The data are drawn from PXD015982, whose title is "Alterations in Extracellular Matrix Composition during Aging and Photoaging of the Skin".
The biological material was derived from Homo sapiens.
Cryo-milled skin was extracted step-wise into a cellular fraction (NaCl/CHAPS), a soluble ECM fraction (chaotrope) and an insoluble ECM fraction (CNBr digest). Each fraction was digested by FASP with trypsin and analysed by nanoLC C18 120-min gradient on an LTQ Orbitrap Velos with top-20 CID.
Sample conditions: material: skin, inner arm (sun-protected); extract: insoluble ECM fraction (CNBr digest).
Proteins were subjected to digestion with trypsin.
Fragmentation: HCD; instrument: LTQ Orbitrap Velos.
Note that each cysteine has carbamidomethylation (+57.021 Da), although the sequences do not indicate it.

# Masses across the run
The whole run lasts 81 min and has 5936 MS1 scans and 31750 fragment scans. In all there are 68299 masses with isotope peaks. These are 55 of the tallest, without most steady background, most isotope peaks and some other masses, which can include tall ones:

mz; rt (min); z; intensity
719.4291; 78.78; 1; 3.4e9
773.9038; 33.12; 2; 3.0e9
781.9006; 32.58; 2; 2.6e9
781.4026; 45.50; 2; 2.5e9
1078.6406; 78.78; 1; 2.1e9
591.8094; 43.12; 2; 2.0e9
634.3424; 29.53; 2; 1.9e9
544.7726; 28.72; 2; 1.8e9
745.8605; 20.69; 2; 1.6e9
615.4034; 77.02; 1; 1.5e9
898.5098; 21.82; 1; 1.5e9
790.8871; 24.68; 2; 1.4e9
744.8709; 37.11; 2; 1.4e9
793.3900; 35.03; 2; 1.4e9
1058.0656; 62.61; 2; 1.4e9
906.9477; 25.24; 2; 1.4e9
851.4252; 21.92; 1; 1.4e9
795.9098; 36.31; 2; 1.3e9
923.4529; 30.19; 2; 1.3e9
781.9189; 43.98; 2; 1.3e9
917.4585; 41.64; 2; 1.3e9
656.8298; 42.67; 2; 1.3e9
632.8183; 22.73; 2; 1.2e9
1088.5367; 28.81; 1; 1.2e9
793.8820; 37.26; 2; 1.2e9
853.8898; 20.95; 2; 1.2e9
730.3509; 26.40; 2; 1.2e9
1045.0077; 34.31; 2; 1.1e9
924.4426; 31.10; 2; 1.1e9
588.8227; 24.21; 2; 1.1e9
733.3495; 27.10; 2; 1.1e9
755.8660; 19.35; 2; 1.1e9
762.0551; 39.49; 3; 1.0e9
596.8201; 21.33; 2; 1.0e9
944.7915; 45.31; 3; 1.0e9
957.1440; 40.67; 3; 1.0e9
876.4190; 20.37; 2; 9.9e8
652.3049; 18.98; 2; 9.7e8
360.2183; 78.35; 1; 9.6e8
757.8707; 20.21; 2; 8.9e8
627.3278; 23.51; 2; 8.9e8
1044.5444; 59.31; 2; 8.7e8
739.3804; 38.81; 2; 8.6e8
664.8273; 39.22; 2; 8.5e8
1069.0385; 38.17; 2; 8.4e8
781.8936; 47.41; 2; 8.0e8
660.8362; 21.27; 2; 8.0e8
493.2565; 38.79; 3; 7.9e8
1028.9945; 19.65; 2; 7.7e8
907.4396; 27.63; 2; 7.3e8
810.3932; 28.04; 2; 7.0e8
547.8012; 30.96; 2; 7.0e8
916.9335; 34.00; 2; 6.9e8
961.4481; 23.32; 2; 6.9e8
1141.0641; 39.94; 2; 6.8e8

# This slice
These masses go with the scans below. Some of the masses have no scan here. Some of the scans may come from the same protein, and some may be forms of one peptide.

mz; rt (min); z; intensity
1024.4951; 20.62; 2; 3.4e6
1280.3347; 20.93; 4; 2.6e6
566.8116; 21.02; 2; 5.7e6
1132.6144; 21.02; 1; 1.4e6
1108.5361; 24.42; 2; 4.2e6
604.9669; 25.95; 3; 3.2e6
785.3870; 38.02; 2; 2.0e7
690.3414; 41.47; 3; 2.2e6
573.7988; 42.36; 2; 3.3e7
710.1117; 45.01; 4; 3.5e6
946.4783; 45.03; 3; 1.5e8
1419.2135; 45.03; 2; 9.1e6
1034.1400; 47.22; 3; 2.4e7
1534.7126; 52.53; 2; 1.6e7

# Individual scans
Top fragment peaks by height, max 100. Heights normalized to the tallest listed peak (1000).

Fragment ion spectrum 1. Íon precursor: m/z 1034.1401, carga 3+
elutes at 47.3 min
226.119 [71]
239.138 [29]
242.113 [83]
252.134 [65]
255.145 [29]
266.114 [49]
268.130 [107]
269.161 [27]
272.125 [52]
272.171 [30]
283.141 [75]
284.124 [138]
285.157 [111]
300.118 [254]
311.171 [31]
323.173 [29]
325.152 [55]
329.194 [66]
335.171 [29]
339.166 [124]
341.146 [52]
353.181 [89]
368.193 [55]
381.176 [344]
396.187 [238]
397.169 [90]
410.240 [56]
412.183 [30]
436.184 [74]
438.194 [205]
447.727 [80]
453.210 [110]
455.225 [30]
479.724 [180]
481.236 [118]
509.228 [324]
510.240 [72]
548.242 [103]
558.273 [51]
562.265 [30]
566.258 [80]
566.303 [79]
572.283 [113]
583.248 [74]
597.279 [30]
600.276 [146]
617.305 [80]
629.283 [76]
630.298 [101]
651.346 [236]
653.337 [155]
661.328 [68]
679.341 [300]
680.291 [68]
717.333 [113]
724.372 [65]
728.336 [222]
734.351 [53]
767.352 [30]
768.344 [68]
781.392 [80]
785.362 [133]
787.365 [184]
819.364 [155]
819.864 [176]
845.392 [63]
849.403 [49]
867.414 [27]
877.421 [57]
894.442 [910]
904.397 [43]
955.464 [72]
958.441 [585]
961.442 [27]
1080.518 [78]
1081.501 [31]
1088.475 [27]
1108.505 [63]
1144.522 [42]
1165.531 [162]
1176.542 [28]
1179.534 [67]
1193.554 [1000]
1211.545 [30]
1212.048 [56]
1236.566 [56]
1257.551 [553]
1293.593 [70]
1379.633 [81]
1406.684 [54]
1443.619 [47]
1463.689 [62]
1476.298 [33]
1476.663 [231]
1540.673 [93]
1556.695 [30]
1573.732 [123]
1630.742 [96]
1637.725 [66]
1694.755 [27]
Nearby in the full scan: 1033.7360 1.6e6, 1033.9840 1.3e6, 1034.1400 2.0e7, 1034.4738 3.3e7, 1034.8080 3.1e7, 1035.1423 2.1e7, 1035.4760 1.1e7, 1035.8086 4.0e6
Fragment matches: 242.11 internal P[+15.9949]GA; 252.13 internal GPP; 255.15 y2-NH3; 266.11 internal PGE-H2O; 268.13 internal P[+15.9949]GP; 272.17 y2; 283.14 internal GPQ; 284.12 internal PGE; 300.12 internal GEP[+15.9949]; 323.17 b4-H2O; 325.15 internal GPP[+15.9949]G; 329.19 y3; 339.17 internal PP[+15.9949]GA; 381.18 internal P[+15.9949]GPP[+15.9949]; 396.19 internal P[+15.9949]GPQ; 397.17 internal PGEP[+15.9949]; 412.18 internal P[+15.9949]GAP[+15.9949]G; 438.19 internal P[+15.9949]GPP[+15.9949]G; 453.21 internal P[+15.9949]GPQG; 479.72 y10²⁺; 509.23 internal P[+15.9949]GPP[+15.9949]GA; 510.24 internal P[+15.9949]GPP[+15.9949]GA isotope; 558.27 internal PQGFQ; 600.28 internal P[+15.9949]GPQGF; 629.28 y13²⁺; 630.30 y6; 651.35 a8; 661.33 b8-H2O; 679.34 b8; 717.33 y7; 819.36 y17²⁺; 819.86 y17²⁺ isotope; 845.39 y9; 849.40 b10; 958.44 y10; 1144.52 y12; 1211.55 y25²⁺; 1212.05 y25²⁺ isotope; 1257.55 y13; 1406.68 b15; 1443.62 y15; 1463.69 b16; 1540.67 y16; 1637.73 y17; 1694.76 y18
Match: GLP[+15.9949]GPP[+15.9949]GAP[+15.9949]GPQGFQGPPGEP[+15.9949]GEP[+15.9949]GASGP[+15.9949]MGPR
How sure: speculative
Not ruled out: none

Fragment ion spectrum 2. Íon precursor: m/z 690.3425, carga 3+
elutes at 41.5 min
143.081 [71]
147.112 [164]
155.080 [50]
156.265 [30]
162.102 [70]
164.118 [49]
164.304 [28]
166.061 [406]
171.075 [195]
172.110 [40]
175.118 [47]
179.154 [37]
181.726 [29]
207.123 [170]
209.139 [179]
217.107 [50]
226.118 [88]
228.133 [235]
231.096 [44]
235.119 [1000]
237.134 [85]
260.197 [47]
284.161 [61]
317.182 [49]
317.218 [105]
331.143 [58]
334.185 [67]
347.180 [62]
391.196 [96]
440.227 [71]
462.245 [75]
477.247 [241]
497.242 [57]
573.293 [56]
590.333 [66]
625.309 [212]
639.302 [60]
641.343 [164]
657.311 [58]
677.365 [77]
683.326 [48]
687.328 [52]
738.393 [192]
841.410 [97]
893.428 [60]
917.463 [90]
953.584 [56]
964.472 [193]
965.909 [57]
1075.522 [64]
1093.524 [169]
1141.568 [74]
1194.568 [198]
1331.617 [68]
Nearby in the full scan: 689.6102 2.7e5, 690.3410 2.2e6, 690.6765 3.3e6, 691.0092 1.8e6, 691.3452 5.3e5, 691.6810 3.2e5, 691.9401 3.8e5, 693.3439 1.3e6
Fragment matches: 147.11 y1; 207.12 a2; 209.14 internal HV-CO; 217.11 b2-H2O; 228.13 internal VQ; 231.10 internal TE; 235.12 b2; 237.13 internal HV; 260.20 y2; 317.22 y3; 331.14 internal LCG; 334.19 b3; 391.20 internal VQY; 462.25 b4; 477.25 y4; 590.33 y5; 625.31 b5; 657.31 y12-H2O²⁺; 677.37 y6; 738.39 b6; 893.43 y8; 964.47 y9; 1075.52 y10-H2O; 1093.52 y10; 1194.57 y11; 1331.62 y12
Match: PHVQYIHTEASESLCGLK
How sure: firm
Not ruled out: none

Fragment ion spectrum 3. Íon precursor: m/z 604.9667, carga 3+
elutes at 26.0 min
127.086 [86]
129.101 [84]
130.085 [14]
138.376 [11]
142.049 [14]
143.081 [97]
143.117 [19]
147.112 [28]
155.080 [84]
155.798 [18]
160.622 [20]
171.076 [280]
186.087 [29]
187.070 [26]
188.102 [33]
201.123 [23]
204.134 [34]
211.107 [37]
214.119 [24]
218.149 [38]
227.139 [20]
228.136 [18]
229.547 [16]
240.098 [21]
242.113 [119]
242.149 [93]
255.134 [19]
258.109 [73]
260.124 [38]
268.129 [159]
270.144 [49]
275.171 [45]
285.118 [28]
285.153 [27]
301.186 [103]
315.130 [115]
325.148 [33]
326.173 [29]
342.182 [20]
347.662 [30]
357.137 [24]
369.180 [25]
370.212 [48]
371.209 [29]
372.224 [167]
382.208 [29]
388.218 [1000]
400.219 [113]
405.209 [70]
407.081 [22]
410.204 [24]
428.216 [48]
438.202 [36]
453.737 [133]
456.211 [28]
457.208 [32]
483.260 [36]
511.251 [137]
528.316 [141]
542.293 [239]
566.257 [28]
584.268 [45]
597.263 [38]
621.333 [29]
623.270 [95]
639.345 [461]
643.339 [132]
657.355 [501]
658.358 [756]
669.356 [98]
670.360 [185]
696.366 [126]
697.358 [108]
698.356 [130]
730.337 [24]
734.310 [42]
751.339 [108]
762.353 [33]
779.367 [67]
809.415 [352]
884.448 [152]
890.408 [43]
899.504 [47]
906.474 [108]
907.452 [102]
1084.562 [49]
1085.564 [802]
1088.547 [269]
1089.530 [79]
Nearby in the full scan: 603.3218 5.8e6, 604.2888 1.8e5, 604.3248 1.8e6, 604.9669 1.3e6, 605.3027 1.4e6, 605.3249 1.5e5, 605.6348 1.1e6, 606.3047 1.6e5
Fragment matches: 129.10 a2; 130.09 y1-NH3; 147.11 y1; 204.13 y2; 242.11 internal GPS; 268.13 internal GPP[+15.9949]; 275.17 y3; 325.15 internal GPP[+15.9949]G; 372.22 y4; 405.21 y9²⁺; 438.20 internal P[+15.9949]GPP[+15.9949]G; 453.74 y10²⁺; 542.29 y6; 639.35 y7; 696.37 y8; 697.36 y8 isotope; 779.37 b9; 809.42 y9; 906.47 y10
Match: VGPP[+15.9949]GPSGNAGPP[+15.9949]GPP[+15.9949]GPAGK
How sure: tentative
Not ruled out: VGP[+15.9949]PGPSGNAGPP[+15.9949]GPP[+15.9949]GPAGK [speculative]; VGPP[+15.9949]GPSGNAGPP[+15.9949]GPPGP[+15.9949]AGK [speculative]
The fragments leave the site open.

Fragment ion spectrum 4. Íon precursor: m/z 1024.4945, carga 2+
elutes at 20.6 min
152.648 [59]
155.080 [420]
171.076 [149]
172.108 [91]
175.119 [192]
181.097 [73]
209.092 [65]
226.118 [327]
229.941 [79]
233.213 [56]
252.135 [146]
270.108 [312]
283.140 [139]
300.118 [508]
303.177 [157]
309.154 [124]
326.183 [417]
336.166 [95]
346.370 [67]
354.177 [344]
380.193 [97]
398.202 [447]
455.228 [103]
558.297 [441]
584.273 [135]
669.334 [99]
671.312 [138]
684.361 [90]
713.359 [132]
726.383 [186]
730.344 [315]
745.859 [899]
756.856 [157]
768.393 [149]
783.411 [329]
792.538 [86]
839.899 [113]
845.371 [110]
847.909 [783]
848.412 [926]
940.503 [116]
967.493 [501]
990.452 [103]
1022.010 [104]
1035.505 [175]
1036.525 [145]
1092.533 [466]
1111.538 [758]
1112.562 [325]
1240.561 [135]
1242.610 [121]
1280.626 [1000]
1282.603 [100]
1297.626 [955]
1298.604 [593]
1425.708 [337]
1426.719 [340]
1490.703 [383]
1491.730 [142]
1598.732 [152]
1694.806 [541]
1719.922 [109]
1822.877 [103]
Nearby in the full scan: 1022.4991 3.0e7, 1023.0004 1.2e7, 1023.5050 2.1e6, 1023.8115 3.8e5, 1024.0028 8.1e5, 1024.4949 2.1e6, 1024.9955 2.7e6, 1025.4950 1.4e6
Fragment matches: 155.08 b2; 175.12 y1; 226.12 b3; 270.11 internal PGD; 283.14 b4; 303.18 y3; 326.18 a5; 336.17 b5-H2O; 354.18 b5; 398.20 internal PGDK; 455.23 internal PGDKG; 558.30 y6; 584.27 internal PGDKGE; 713.36 y16²⁺; 726.38 y8; 745.86 b18²⁺; 783.41 y9; 847.91 y19²⁺; 848.41 y19²⁺ isotope; 967.49 y11; 1111.54 y13; 1297.63 y15; 1425.71 y16; 1426.72 y16 isotope; 1490.70 b18; 1491.73 b18 isotope; 1694.81 y19; 1822.88 y21
Match: GPAGAPGDKGESGPSGPAGPTGAR
How sure: firm
Not ruled out: none

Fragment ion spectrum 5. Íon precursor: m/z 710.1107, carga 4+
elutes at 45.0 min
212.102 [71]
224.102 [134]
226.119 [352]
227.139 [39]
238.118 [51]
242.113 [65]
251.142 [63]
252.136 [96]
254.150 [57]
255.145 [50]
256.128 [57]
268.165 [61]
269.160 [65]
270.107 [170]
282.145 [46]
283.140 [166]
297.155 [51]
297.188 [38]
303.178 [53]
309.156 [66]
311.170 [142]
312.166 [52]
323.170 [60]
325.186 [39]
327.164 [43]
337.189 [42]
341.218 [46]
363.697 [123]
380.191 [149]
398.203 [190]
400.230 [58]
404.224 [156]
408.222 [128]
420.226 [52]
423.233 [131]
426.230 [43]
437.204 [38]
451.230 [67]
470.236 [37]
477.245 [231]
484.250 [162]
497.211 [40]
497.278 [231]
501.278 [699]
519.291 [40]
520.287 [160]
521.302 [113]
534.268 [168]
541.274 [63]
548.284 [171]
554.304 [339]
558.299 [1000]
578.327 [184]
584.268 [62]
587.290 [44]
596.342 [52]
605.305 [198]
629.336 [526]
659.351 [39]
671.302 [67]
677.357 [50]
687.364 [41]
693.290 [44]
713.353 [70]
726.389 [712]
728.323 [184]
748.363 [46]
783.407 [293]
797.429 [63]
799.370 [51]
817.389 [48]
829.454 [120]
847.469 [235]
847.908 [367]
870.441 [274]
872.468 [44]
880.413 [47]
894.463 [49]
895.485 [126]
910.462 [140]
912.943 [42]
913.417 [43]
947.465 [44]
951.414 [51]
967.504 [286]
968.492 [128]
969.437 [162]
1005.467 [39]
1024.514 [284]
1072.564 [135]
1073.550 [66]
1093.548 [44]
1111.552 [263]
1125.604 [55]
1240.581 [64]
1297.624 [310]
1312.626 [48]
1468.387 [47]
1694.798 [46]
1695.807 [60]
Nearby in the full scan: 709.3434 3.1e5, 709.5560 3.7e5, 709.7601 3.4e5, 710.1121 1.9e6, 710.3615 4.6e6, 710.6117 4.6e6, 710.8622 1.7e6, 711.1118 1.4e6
Compared with scan 4, the neutral mass is about 789.44 Da heavier. Shared peaks include that scan's y8, y9, y11, y13, y15, y16²⁺, y19 and y19²⁺. Moved by the same mass: scan 4's b4 to 1072.56 (b13 here).
Fragment matches: 224.10 internal SGP-H2O; 226.12 internal GPA; 238.12 internal TGP-H2O; 242.11 internal SGP; 251.14 y5²⁺; 252.14 internal GPP; 254.15 b3-H2O; 256.13 internal TGP; 268.17 internal GPI; 270.11 internal PGD; 283.14 internal GPAG; 297.16 internal PAGA; 303.18 y3; 309.16 internal GPPG; 311.17 b4-H2O; 323.17 internal PGPA; 325.19 internal GPIG; 327.16 internal AGPT; 363.70 y8²⁺; 380.19 internal PGPAG; 398.20 internal PGDK; 404.22 y4; 408.22 b5-H2O; 420.23 internal PPGPA; 426.23 b5; 451.23 internal PGPAGA; 477.25 internal PPGPAG; 484.25 y11²⁺; 501.28 y5; 519.29 internal PIGPPG; 521.30 b6-H2O; 541.27 y6-NH3; 558.30 y6; 578.33 b7-H2O; 584.27 internal PGDKGE; 596.34 b7; 629.34 y7; 713.35 y16²⁺; 726.39 y8; 783.41 y9; 799.37 y18²⁺; 829.45 b10-H2O; 847.47 b10; 847.91 y19²⁺; 870.44 y10; 947.47 y22²⁺; 967.50 y11; 968.49 y11 isotope; 1024.51 y12; 1072.56 b13; 1073.55 b13 isotope; 1093.55 y13-H2O; 1111.55 y13; 1125.60 b14-H2O; 1240.58 y14; 1297.62 y15; 1694.80 y19; 1695.81 y19 isotope
Match: GLTGPIGPPGPAGAPGDKGESGPSGPAGPTGAR
How sure: firm
Not ruled out: none

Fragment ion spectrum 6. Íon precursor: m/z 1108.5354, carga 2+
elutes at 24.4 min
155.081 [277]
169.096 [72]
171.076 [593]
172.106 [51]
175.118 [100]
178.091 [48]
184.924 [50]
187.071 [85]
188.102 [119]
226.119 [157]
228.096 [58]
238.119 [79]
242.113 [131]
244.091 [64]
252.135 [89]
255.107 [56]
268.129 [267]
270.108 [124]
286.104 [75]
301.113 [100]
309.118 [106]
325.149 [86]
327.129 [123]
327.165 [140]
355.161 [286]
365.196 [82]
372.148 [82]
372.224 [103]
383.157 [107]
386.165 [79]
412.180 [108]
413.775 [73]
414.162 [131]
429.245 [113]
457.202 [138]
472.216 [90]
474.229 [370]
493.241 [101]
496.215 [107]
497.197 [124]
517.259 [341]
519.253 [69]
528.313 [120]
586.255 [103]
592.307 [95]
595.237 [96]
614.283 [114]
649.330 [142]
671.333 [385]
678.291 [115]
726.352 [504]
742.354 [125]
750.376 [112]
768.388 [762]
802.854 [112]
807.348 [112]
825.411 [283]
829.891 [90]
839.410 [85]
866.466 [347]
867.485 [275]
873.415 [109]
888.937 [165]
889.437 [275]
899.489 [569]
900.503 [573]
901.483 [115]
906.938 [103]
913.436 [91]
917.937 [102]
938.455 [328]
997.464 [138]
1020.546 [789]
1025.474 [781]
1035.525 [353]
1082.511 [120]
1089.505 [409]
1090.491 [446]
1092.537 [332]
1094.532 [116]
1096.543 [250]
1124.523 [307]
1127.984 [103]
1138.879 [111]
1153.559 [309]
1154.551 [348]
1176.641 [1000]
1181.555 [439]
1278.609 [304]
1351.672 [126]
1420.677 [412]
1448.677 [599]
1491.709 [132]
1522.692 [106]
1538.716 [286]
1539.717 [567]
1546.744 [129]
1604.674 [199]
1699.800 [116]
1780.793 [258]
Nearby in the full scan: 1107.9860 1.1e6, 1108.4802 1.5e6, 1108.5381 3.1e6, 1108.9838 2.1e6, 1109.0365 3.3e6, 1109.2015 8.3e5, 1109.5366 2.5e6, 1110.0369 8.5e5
Fragment matches: 187.07 b2; 226.12 internal GPA; 242.11 internal GP[+15.9949]A; 252.14 internal GPP; 268.13 internal GPP[+15.9949]; 270.11 b3-H2O; 325.15 internal GPP[+15.9949]G; 327.13 b4-H2O; 327.17 internal TGPA; 493.24 internal PPGP[+15.9949]AG; 517.26 y5; 519.25 internal PP[+15.9949]GPPG; 671.33 y7; 726.35 b8; 750.38 y8-H2O; 768.39 y8; 825.41 y9; 839.41 b9; 906.94 b20²⁺; 938.46 y10; 997.46 a11; 1025.47 b11; 1035.53 y11; 1092.54 y12; 1096.54 a12; 1124.52 b12; 1153.56 a13; 1154.55 a13 isotope; 1181.56 b13; 1278.61 b14; 1420.68 a16; 1448.68 b16; 1699.80 b19
Match: GETGPAGRP[+15.9949]GEVGPP[+15.9949]GPPGP[+15.9949]AGEK
How sure: tentative
Not ruled out: GETGPAGRP[+15.9949]GEVGPP[+15.9949]GPP[+15.9949]GPAGEK [speculative]
The fragments leave the site open.

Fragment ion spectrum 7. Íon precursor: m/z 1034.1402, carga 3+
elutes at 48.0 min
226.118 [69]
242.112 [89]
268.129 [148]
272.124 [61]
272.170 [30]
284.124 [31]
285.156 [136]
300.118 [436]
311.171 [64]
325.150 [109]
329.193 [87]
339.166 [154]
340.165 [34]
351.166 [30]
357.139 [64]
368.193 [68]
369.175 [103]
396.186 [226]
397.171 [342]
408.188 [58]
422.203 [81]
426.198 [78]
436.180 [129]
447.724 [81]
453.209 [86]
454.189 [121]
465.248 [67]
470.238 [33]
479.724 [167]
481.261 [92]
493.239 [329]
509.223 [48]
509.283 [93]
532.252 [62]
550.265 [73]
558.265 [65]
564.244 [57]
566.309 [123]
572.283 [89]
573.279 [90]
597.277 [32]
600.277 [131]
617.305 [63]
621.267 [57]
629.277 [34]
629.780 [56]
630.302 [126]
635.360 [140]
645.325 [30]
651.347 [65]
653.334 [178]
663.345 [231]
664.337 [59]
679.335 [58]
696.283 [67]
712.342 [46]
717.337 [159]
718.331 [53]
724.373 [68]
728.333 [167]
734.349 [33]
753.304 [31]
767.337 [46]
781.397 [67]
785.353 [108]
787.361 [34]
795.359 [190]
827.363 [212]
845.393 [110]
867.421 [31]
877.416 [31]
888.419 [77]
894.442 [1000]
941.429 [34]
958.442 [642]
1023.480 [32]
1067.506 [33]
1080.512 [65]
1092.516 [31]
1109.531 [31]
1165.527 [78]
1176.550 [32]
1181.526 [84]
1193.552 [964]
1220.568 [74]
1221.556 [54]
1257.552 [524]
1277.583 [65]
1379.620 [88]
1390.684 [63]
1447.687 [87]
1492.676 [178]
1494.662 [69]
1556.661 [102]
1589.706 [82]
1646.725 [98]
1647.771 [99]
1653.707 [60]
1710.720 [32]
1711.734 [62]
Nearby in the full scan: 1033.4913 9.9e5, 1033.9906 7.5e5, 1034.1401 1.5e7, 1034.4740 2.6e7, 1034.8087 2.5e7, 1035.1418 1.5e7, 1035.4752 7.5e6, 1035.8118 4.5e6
Fragment matches: 226.12 internal PGA; 242.11 internal GAP[+15.9949]; 268.13 internal P[+15.9949]GP; 272.17 y2; 300.12 internal P[+15.9949]GE; 325.15 internal GPP[+15.9949]G; 329.19 y3; 339.17 internal PGAP[+15.9949]; 340.17 internal GPQG; 357.14 internal GEP[+15.9949]G; 396.19 internal P[+15.9949]GPQ; 397.17 internal PP[+15.9949]GE; 422.20 internal P[+15.9949]GPPG; 453.21 internal P[+15.9949]GPQG; 479.72 y10²⁺; 493.24 internal P[+15.9949]GPPGA; 558.27 internal PQGFQ; 564.24 y12-NH3²⁺; 573.28 y5; 600.28 internal P[+15.9949]GPQGF; 629.28 y13²⁺; 630.30 y6; 663.35 b8; 664.34 b8 isotope; 717.34 y7; 718.33 y7 isotope; 827.36 y17²⁺; 845.39 y9; 958.44 y10; 1257.55 y13; 1390.68 b15; 1447.69 b16; 1556.66 y16; 1653.71 y17; 1710.72 y18; 1711.73 y18 isotope
Match: GLP[+15.9949]GPPGAP[+15.9949]GPQGFQGPP[+15.9949]GEP[+15.9949]GEP[+15.9949]GASGP[+15.9949]MGPR
How sure: speculative
Not ruled out: none

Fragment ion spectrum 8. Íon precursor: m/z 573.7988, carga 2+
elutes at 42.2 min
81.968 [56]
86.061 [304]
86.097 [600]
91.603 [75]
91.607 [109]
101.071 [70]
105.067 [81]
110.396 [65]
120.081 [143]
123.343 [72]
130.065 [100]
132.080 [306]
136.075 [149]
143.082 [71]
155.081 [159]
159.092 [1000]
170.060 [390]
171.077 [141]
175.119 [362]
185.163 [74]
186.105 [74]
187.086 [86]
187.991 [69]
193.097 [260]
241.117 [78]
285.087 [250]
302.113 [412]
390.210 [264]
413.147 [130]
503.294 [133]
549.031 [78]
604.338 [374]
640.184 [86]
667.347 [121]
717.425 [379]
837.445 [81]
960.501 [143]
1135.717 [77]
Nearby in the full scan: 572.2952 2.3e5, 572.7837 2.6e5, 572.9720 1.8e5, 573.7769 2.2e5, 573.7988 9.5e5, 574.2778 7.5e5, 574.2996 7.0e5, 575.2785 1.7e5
Fragment matches: 86.10 L/I immonium; 101.07 Q immonium; 159.09 W immonium; 175.12 y1; 302.11 b2; 390.21 y3; 413.15 b3-NH3; 503.29 y4; 604.34 y5; 717.43 y6; 960.50 y8
Match: WDQLTLSQR
How sure: firm
Not ruled out: none

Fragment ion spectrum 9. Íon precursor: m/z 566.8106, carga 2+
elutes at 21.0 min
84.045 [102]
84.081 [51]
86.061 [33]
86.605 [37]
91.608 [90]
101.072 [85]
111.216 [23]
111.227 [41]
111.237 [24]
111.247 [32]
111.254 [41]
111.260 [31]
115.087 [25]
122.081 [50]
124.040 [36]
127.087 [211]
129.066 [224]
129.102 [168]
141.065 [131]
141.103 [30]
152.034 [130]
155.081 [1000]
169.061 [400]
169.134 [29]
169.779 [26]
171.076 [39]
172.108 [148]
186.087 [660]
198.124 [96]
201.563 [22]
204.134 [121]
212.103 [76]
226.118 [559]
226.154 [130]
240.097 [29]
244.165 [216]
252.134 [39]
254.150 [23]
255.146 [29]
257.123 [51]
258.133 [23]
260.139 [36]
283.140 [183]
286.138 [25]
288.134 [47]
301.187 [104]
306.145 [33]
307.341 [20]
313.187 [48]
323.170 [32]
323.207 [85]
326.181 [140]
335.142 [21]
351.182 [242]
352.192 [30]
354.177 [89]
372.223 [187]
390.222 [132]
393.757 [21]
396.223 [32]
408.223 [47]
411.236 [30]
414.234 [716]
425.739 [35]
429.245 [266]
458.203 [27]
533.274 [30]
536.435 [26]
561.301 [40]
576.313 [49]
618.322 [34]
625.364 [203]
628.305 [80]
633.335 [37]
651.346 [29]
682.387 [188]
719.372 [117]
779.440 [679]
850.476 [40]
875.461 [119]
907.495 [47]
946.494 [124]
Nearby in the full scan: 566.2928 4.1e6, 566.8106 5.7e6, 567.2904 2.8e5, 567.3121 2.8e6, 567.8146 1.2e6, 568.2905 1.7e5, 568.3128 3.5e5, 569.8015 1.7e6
Fragment matches: 84.08 K-NH3 immonium; 101.07 a2; 129.07 b2; 129.10 y1-H2O; 198.12 a3; 204.13 y2; 226.12 b3; 252.13 internal PGP; 254.15 internal GPV; 255.15 a4; 283.14 b4; 313.19 y7²⁺; 323.17 internal PGAP; 326.18 a5; 354.18 b5; 372.22 y4; 390.22 y9²⁺; 408.22 internal PGPVG; 425.74 y10²⁺; 429.25 y5; 625.36 y7; 682.39 y8; 779.44 y9; 850.48 y10; 907.50 y11
Match: GAPGAPGPVGPAGK
How sure: firm
Not ruled out: none

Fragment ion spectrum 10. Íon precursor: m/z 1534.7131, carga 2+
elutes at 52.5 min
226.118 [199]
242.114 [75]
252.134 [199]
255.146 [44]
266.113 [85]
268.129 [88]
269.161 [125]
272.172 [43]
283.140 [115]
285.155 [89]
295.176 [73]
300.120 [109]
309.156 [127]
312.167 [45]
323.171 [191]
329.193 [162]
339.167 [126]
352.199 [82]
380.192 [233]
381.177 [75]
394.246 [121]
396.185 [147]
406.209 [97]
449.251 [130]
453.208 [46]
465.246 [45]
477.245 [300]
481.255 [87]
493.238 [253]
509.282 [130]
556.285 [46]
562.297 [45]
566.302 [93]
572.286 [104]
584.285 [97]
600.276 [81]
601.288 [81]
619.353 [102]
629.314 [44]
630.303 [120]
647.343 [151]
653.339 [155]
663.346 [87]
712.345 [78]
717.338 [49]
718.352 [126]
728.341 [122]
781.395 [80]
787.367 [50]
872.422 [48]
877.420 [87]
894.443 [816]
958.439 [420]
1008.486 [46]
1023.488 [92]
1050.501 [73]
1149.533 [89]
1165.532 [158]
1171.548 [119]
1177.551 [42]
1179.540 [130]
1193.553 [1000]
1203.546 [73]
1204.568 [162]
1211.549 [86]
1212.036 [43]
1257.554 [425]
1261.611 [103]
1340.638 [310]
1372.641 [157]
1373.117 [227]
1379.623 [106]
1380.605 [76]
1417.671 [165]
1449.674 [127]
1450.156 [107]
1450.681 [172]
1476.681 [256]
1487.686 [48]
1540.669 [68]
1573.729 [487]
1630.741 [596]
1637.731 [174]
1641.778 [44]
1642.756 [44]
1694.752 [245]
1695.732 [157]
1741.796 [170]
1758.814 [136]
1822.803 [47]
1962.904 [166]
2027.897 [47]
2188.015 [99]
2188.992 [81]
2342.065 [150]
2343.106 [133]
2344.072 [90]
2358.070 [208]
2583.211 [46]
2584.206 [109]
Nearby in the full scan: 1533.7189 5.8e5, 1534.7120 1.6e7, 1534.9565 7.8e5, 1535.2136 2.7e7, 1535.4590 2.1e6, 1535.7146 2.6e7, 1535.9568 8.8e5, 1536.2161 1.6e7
Fragment matches: 255.15 y2-NH3; 272.17 y2; 312.17 y3-NH3; 329.19 y3; 509.28 y5-CH4SO; 566.30 y6-CH4SO; 619.35 a8; 630.30 y6; 647.34 b8; 653.34 y7-CH4SO; 717.34 y7; 781.40 y9-CH4SO; 894.44 y10-CH4SO; 958.44 y10; 1023.49 y11-CH4SO; 1179.54 y25-CH4SO²⁺; 1193.55 y13-CH4SO; 1211.55 y25²⁺; 1212.04 y25²⁺ isotope; 1257.55 y13; 1340.64 y29-CH4SO²⁺; 1372.64 y29²⁺; 1379.62 y15-CH4SO; 1380.61 y15-CH4SO isotope; 1417.67 y31-CH4SO²⁺; 1449.67 y31²⁺; 1450.16 y31²⁺ isotope; 1450.68 y31²⁺ 2nd isotope; 1476.68 y16-CH4SO; 1540.67 y16; 1573.73 y17-CH4SO; 1630.74 y18-CH4SO; 1637.73 y17; 1694.75 y18; 1695.73 y18 isotope; 1758.81 y19-CH4SO; 1822.80 y19; 1962.90 y21-CH4SO; 2188.02 y23-CH4SO; 2188.99 y23-CH4SO isotope; 2358.07 y25-CH4SO; 2583.21 y28-CH4SO; 2584.21 y28-CH4SO isotope
Match: GLPGPPGAP[+15.9949]GPQGFQGPPGEP[+15.9949]GEP[+15.9949]GASGPM[+15.9949]GPR
How sure: speculative
Not ruled out: GLPGPPGAP[+15.9949]GPQGFQGPPGEP[+15.9949]GEP[+15.9949]GASGP[+15.9949]MGPR [speculative]; GLP[+15.9949]GPPGAPGPQGFQGPPGEP[+15.9949]GEP[+15.9949]GASGPM[+15.9949]GPR [speculative]
The fragments leave the site open.

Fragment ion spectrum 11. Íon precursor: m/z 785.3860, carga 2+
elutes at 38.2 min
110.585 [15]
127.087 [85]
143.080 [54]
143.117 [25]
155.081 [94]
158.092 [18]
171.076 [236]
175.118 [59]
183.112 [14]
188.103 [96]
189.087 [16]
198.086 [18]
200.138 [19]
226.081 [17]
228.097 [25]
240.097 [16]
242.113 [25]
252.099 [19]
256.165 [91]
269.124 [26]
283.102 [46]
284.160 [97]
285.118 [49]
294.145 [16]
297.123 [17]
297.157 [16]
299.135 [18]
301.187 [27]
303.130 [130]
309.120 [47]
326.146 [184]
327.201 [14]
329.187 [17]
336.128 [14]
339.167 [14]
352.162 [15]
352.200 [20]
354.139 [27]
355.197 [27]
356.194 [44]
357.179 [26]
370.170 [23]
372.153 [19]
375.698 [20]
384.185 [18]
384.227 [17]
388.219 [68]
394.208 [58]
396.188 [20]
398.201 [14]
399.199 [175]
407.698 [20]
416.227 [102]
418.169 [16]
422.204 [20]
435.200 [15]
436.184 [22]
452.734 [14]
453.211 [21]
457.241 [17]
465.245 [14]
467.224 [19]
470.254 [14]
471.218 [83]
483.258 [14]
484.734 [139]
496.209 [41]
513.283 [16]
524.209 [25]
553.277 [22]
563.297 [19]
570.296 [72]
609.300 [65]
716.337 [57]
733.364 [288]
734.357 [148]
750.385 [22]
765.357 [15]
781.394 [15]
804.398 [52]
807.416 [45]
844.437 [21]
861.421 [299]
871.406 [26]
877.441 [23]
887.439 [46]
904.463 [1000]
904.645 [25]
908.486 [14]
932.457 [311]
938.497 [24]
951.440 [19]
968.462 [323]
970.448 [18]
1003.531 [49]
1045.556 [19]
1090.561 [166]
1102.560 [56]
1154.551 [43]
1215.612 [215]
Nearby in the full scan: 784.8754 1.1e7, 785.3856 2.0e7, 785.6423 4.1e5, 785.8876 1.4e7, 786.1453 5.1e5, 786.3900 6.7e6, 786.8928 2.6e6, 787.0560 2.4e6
Fragment matches: 158.09 y1-NH3; 171.08 b2-H2O; 175.12 y1; 189.09 b2; 228.10 b3-H2O; 242.11 internal GPS; 284.16 internal SVP; 285.12 b4-H2O; 299.14 internal GPSG; 303.13 b4; 329.19 internal TGGI; 339.17 internal PSGP; 375.70 y8-CH4SO²⁺; 398.20 b5-H2O; 399.20 y4-NH3; 407.70 y8²⁺; 452.73 y10-CH4SO²⁺; 484.73 y10²⁺; 513.28 y5; 553.28 y6-NH3; 570.30 y6; 733.36 y16-NH3²⁺; 750.39 y8-CH4SO; 807.42 y9-CH4SO; 871.41 y9; 904.46 y10-CH4SO; 951.44 y10-NH3; 968.46 y10; 1003.53 y11-CH4SO; 1090.56 y12-CH4SO; 1154.55 b13
Match: STGGISVPGPM[+15.9949]GPSGPR
How sure: tentative
Not ruled out: STGGISVPGP[+15.9949]MGPSGPR [speculative]; STGGISVP[+15.9949]GPMGPSGPR [speculative]
The fragments leave the site open.

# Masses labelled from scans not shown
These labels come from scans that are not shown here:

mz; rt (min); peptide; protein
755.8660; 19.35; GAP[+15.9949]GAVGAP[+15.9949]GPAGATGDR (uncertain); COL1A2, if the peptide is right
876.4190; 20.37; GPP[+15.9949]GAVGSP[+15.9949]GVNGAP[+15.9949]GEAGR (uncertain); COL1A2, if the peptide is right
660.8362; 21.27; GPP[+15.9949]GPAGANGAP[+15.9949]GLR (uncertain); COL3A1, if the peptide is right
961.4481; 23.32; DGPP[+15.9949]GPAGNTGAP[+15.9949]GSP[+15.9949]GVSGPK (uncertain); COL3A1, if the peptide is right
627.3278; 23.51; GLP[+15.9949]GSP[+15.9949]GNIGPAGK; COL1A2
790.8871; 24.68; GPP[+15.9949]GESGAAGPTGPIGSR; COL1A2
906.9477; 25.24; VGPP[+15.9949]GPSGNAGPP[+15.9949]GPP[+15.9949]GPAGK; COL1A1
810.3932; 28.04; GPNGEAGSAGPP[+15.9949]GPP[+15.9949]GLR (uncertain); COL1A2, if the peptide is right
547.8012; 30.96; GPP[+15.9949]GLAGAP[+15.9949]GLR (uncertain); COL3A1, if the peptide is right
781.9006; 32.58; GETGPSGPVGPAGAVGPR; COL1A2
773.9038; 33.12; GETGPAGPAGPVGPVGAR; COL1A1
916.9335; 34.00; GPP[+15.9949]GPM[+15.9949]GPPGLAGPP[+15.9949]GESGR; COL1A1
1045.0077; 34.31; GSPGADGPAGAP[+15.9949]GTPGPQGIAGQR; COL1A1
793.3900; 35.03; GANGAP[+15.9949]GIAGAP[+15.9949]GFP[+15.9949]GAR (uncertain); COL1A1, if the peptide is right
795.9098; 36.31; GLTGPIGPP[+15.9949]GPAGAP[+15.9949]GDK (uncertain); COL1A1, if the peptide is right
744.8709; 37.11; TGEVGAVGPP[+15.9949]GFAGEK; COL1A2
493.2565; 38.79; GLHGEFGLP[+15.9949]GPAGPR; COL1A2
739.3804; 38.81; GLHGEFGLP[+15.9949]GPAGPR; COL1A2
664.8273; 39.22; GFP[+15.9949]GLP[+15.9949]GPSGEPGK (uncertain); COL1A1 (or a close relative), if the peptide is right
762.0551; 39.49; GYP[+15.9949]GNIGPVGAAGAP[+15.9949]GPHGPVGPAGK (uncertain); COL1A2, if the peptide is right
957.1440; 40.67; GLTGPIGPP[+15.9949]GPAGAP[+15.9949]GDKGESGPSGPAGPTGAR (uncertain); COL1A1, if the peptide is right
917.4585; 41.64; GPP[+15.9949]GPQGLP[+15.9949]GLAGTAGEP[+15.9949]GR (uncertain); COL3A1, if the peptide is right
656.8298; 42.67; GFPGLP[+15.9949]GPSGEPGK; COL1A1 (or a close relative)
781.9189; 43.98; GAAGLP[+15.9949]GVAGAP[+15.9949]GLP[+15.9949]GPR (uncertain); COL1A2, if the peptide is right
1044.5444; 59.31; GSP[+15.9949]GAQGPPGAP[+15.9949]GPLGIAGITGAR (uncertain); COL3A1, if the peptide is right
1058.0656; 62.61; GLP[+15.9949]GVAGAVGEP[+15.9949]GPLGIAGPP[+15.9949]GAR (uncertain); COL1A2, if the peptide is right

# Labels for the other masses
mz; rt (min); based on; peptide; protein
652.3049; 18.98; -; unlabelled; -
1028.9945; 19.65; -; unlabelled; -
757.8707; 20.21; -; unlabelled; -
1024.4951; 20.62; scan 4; GPAGAPGDKGESGPSGPAGPTGAR; COL1A1
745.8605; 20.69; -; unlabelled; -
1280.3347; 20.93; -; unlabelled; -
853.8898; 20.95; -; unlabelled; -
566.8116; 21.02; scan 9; GAPGAPGPVGPAGK; COL1A1
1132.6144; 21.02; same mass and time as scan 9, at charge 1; GAPGAPGPVGPAGK; COL1A1
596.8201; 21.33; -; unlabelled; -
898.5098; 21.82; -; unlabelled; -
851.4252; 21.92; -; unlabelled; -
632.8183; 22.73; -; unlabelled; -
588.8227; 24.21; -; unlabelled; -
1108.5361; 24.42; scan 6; GETGPAGRP[+15.9949]GEVGPP[+15.9949]GPPGP[+15.9949]AGEK (only a guess); COL1A1, if the peptide is right
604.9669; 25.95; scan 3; VGPP[+15.9949]GPSGNAGPP[+15.9949]GPP[+15.9949]GPAGK (only a guess); COL1A1, if the peptide is right
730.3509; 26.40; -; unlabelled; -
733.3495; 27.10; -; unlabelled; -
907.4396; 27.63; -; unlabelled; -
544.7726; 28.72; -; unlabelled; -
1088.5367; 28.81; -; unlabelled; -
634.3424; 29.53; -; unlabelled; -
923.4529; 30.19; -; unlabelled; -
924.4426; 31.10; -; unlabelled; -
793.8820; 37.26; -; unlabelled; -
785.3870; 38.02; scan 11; STGGISVPGPM[+15.9949]GPSGPR (uncertain); COL1A1, if the peptide is right
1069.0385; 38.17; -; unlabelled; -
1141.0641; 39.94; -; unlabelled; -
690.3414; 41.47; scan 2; PHVQYIHTEASESLCGLK; TIMP3
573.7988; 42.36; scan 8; WDQLTLSQR; TIMP3
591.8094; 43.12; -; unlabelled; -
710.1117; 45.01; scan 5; GLTGPIGPPGPAGAPGDKGESGPSGPAGPTGAR; COL1A1
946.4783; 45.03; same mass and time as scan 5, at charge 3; GLTGPIGPPGPAGAPGDKGESGPSGPAGPTGAR; COL1A1
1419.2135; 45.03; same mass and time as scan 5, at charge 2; GLTGPIGPPGPAGAPGDKGESGPSGPAGPTGAR; COL1A1
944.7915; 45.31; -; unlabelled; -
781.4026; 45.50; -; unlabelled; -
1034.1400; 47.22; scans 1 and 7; GLP[+15.9949]GPP[+15.9949]GAP[+15.9949]GPQGFQGPPGEP[+15.9949]GEP[+15.9949]GASGP[+15.9949]MGPR (only a guess); COL1A1, if the peptide is right
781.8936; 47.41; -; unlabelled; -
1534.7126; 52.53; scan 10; GLPGPPGAP[+15.9949]GPQGFQGPPGEP[+15.9949]GEP[+15.9949]GASGPM[+15.9949]GPR (only a guess); COL1A1, if the peptide is right
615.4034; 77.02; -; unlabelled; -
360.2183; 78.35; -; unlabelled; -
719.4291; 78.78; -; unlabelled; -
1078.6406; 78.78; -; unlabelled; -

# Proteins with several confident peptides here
- Scans 2 and 8: 2 peptides of Metalloproteinase inhibitor 3 (TIMP3, P35625). These scans cover residues 77-94 and 124-132 of its 211 residues.
- Scans 4, 5 and 9: 3 peptides of Collagen alpha-1(I) chain (COL1A1, P02452). These scans cover residues 764-796 and 1049-1062 of its 1464 residues. Scans 1, 3, 6, 7, 10 and 11 may belong here too.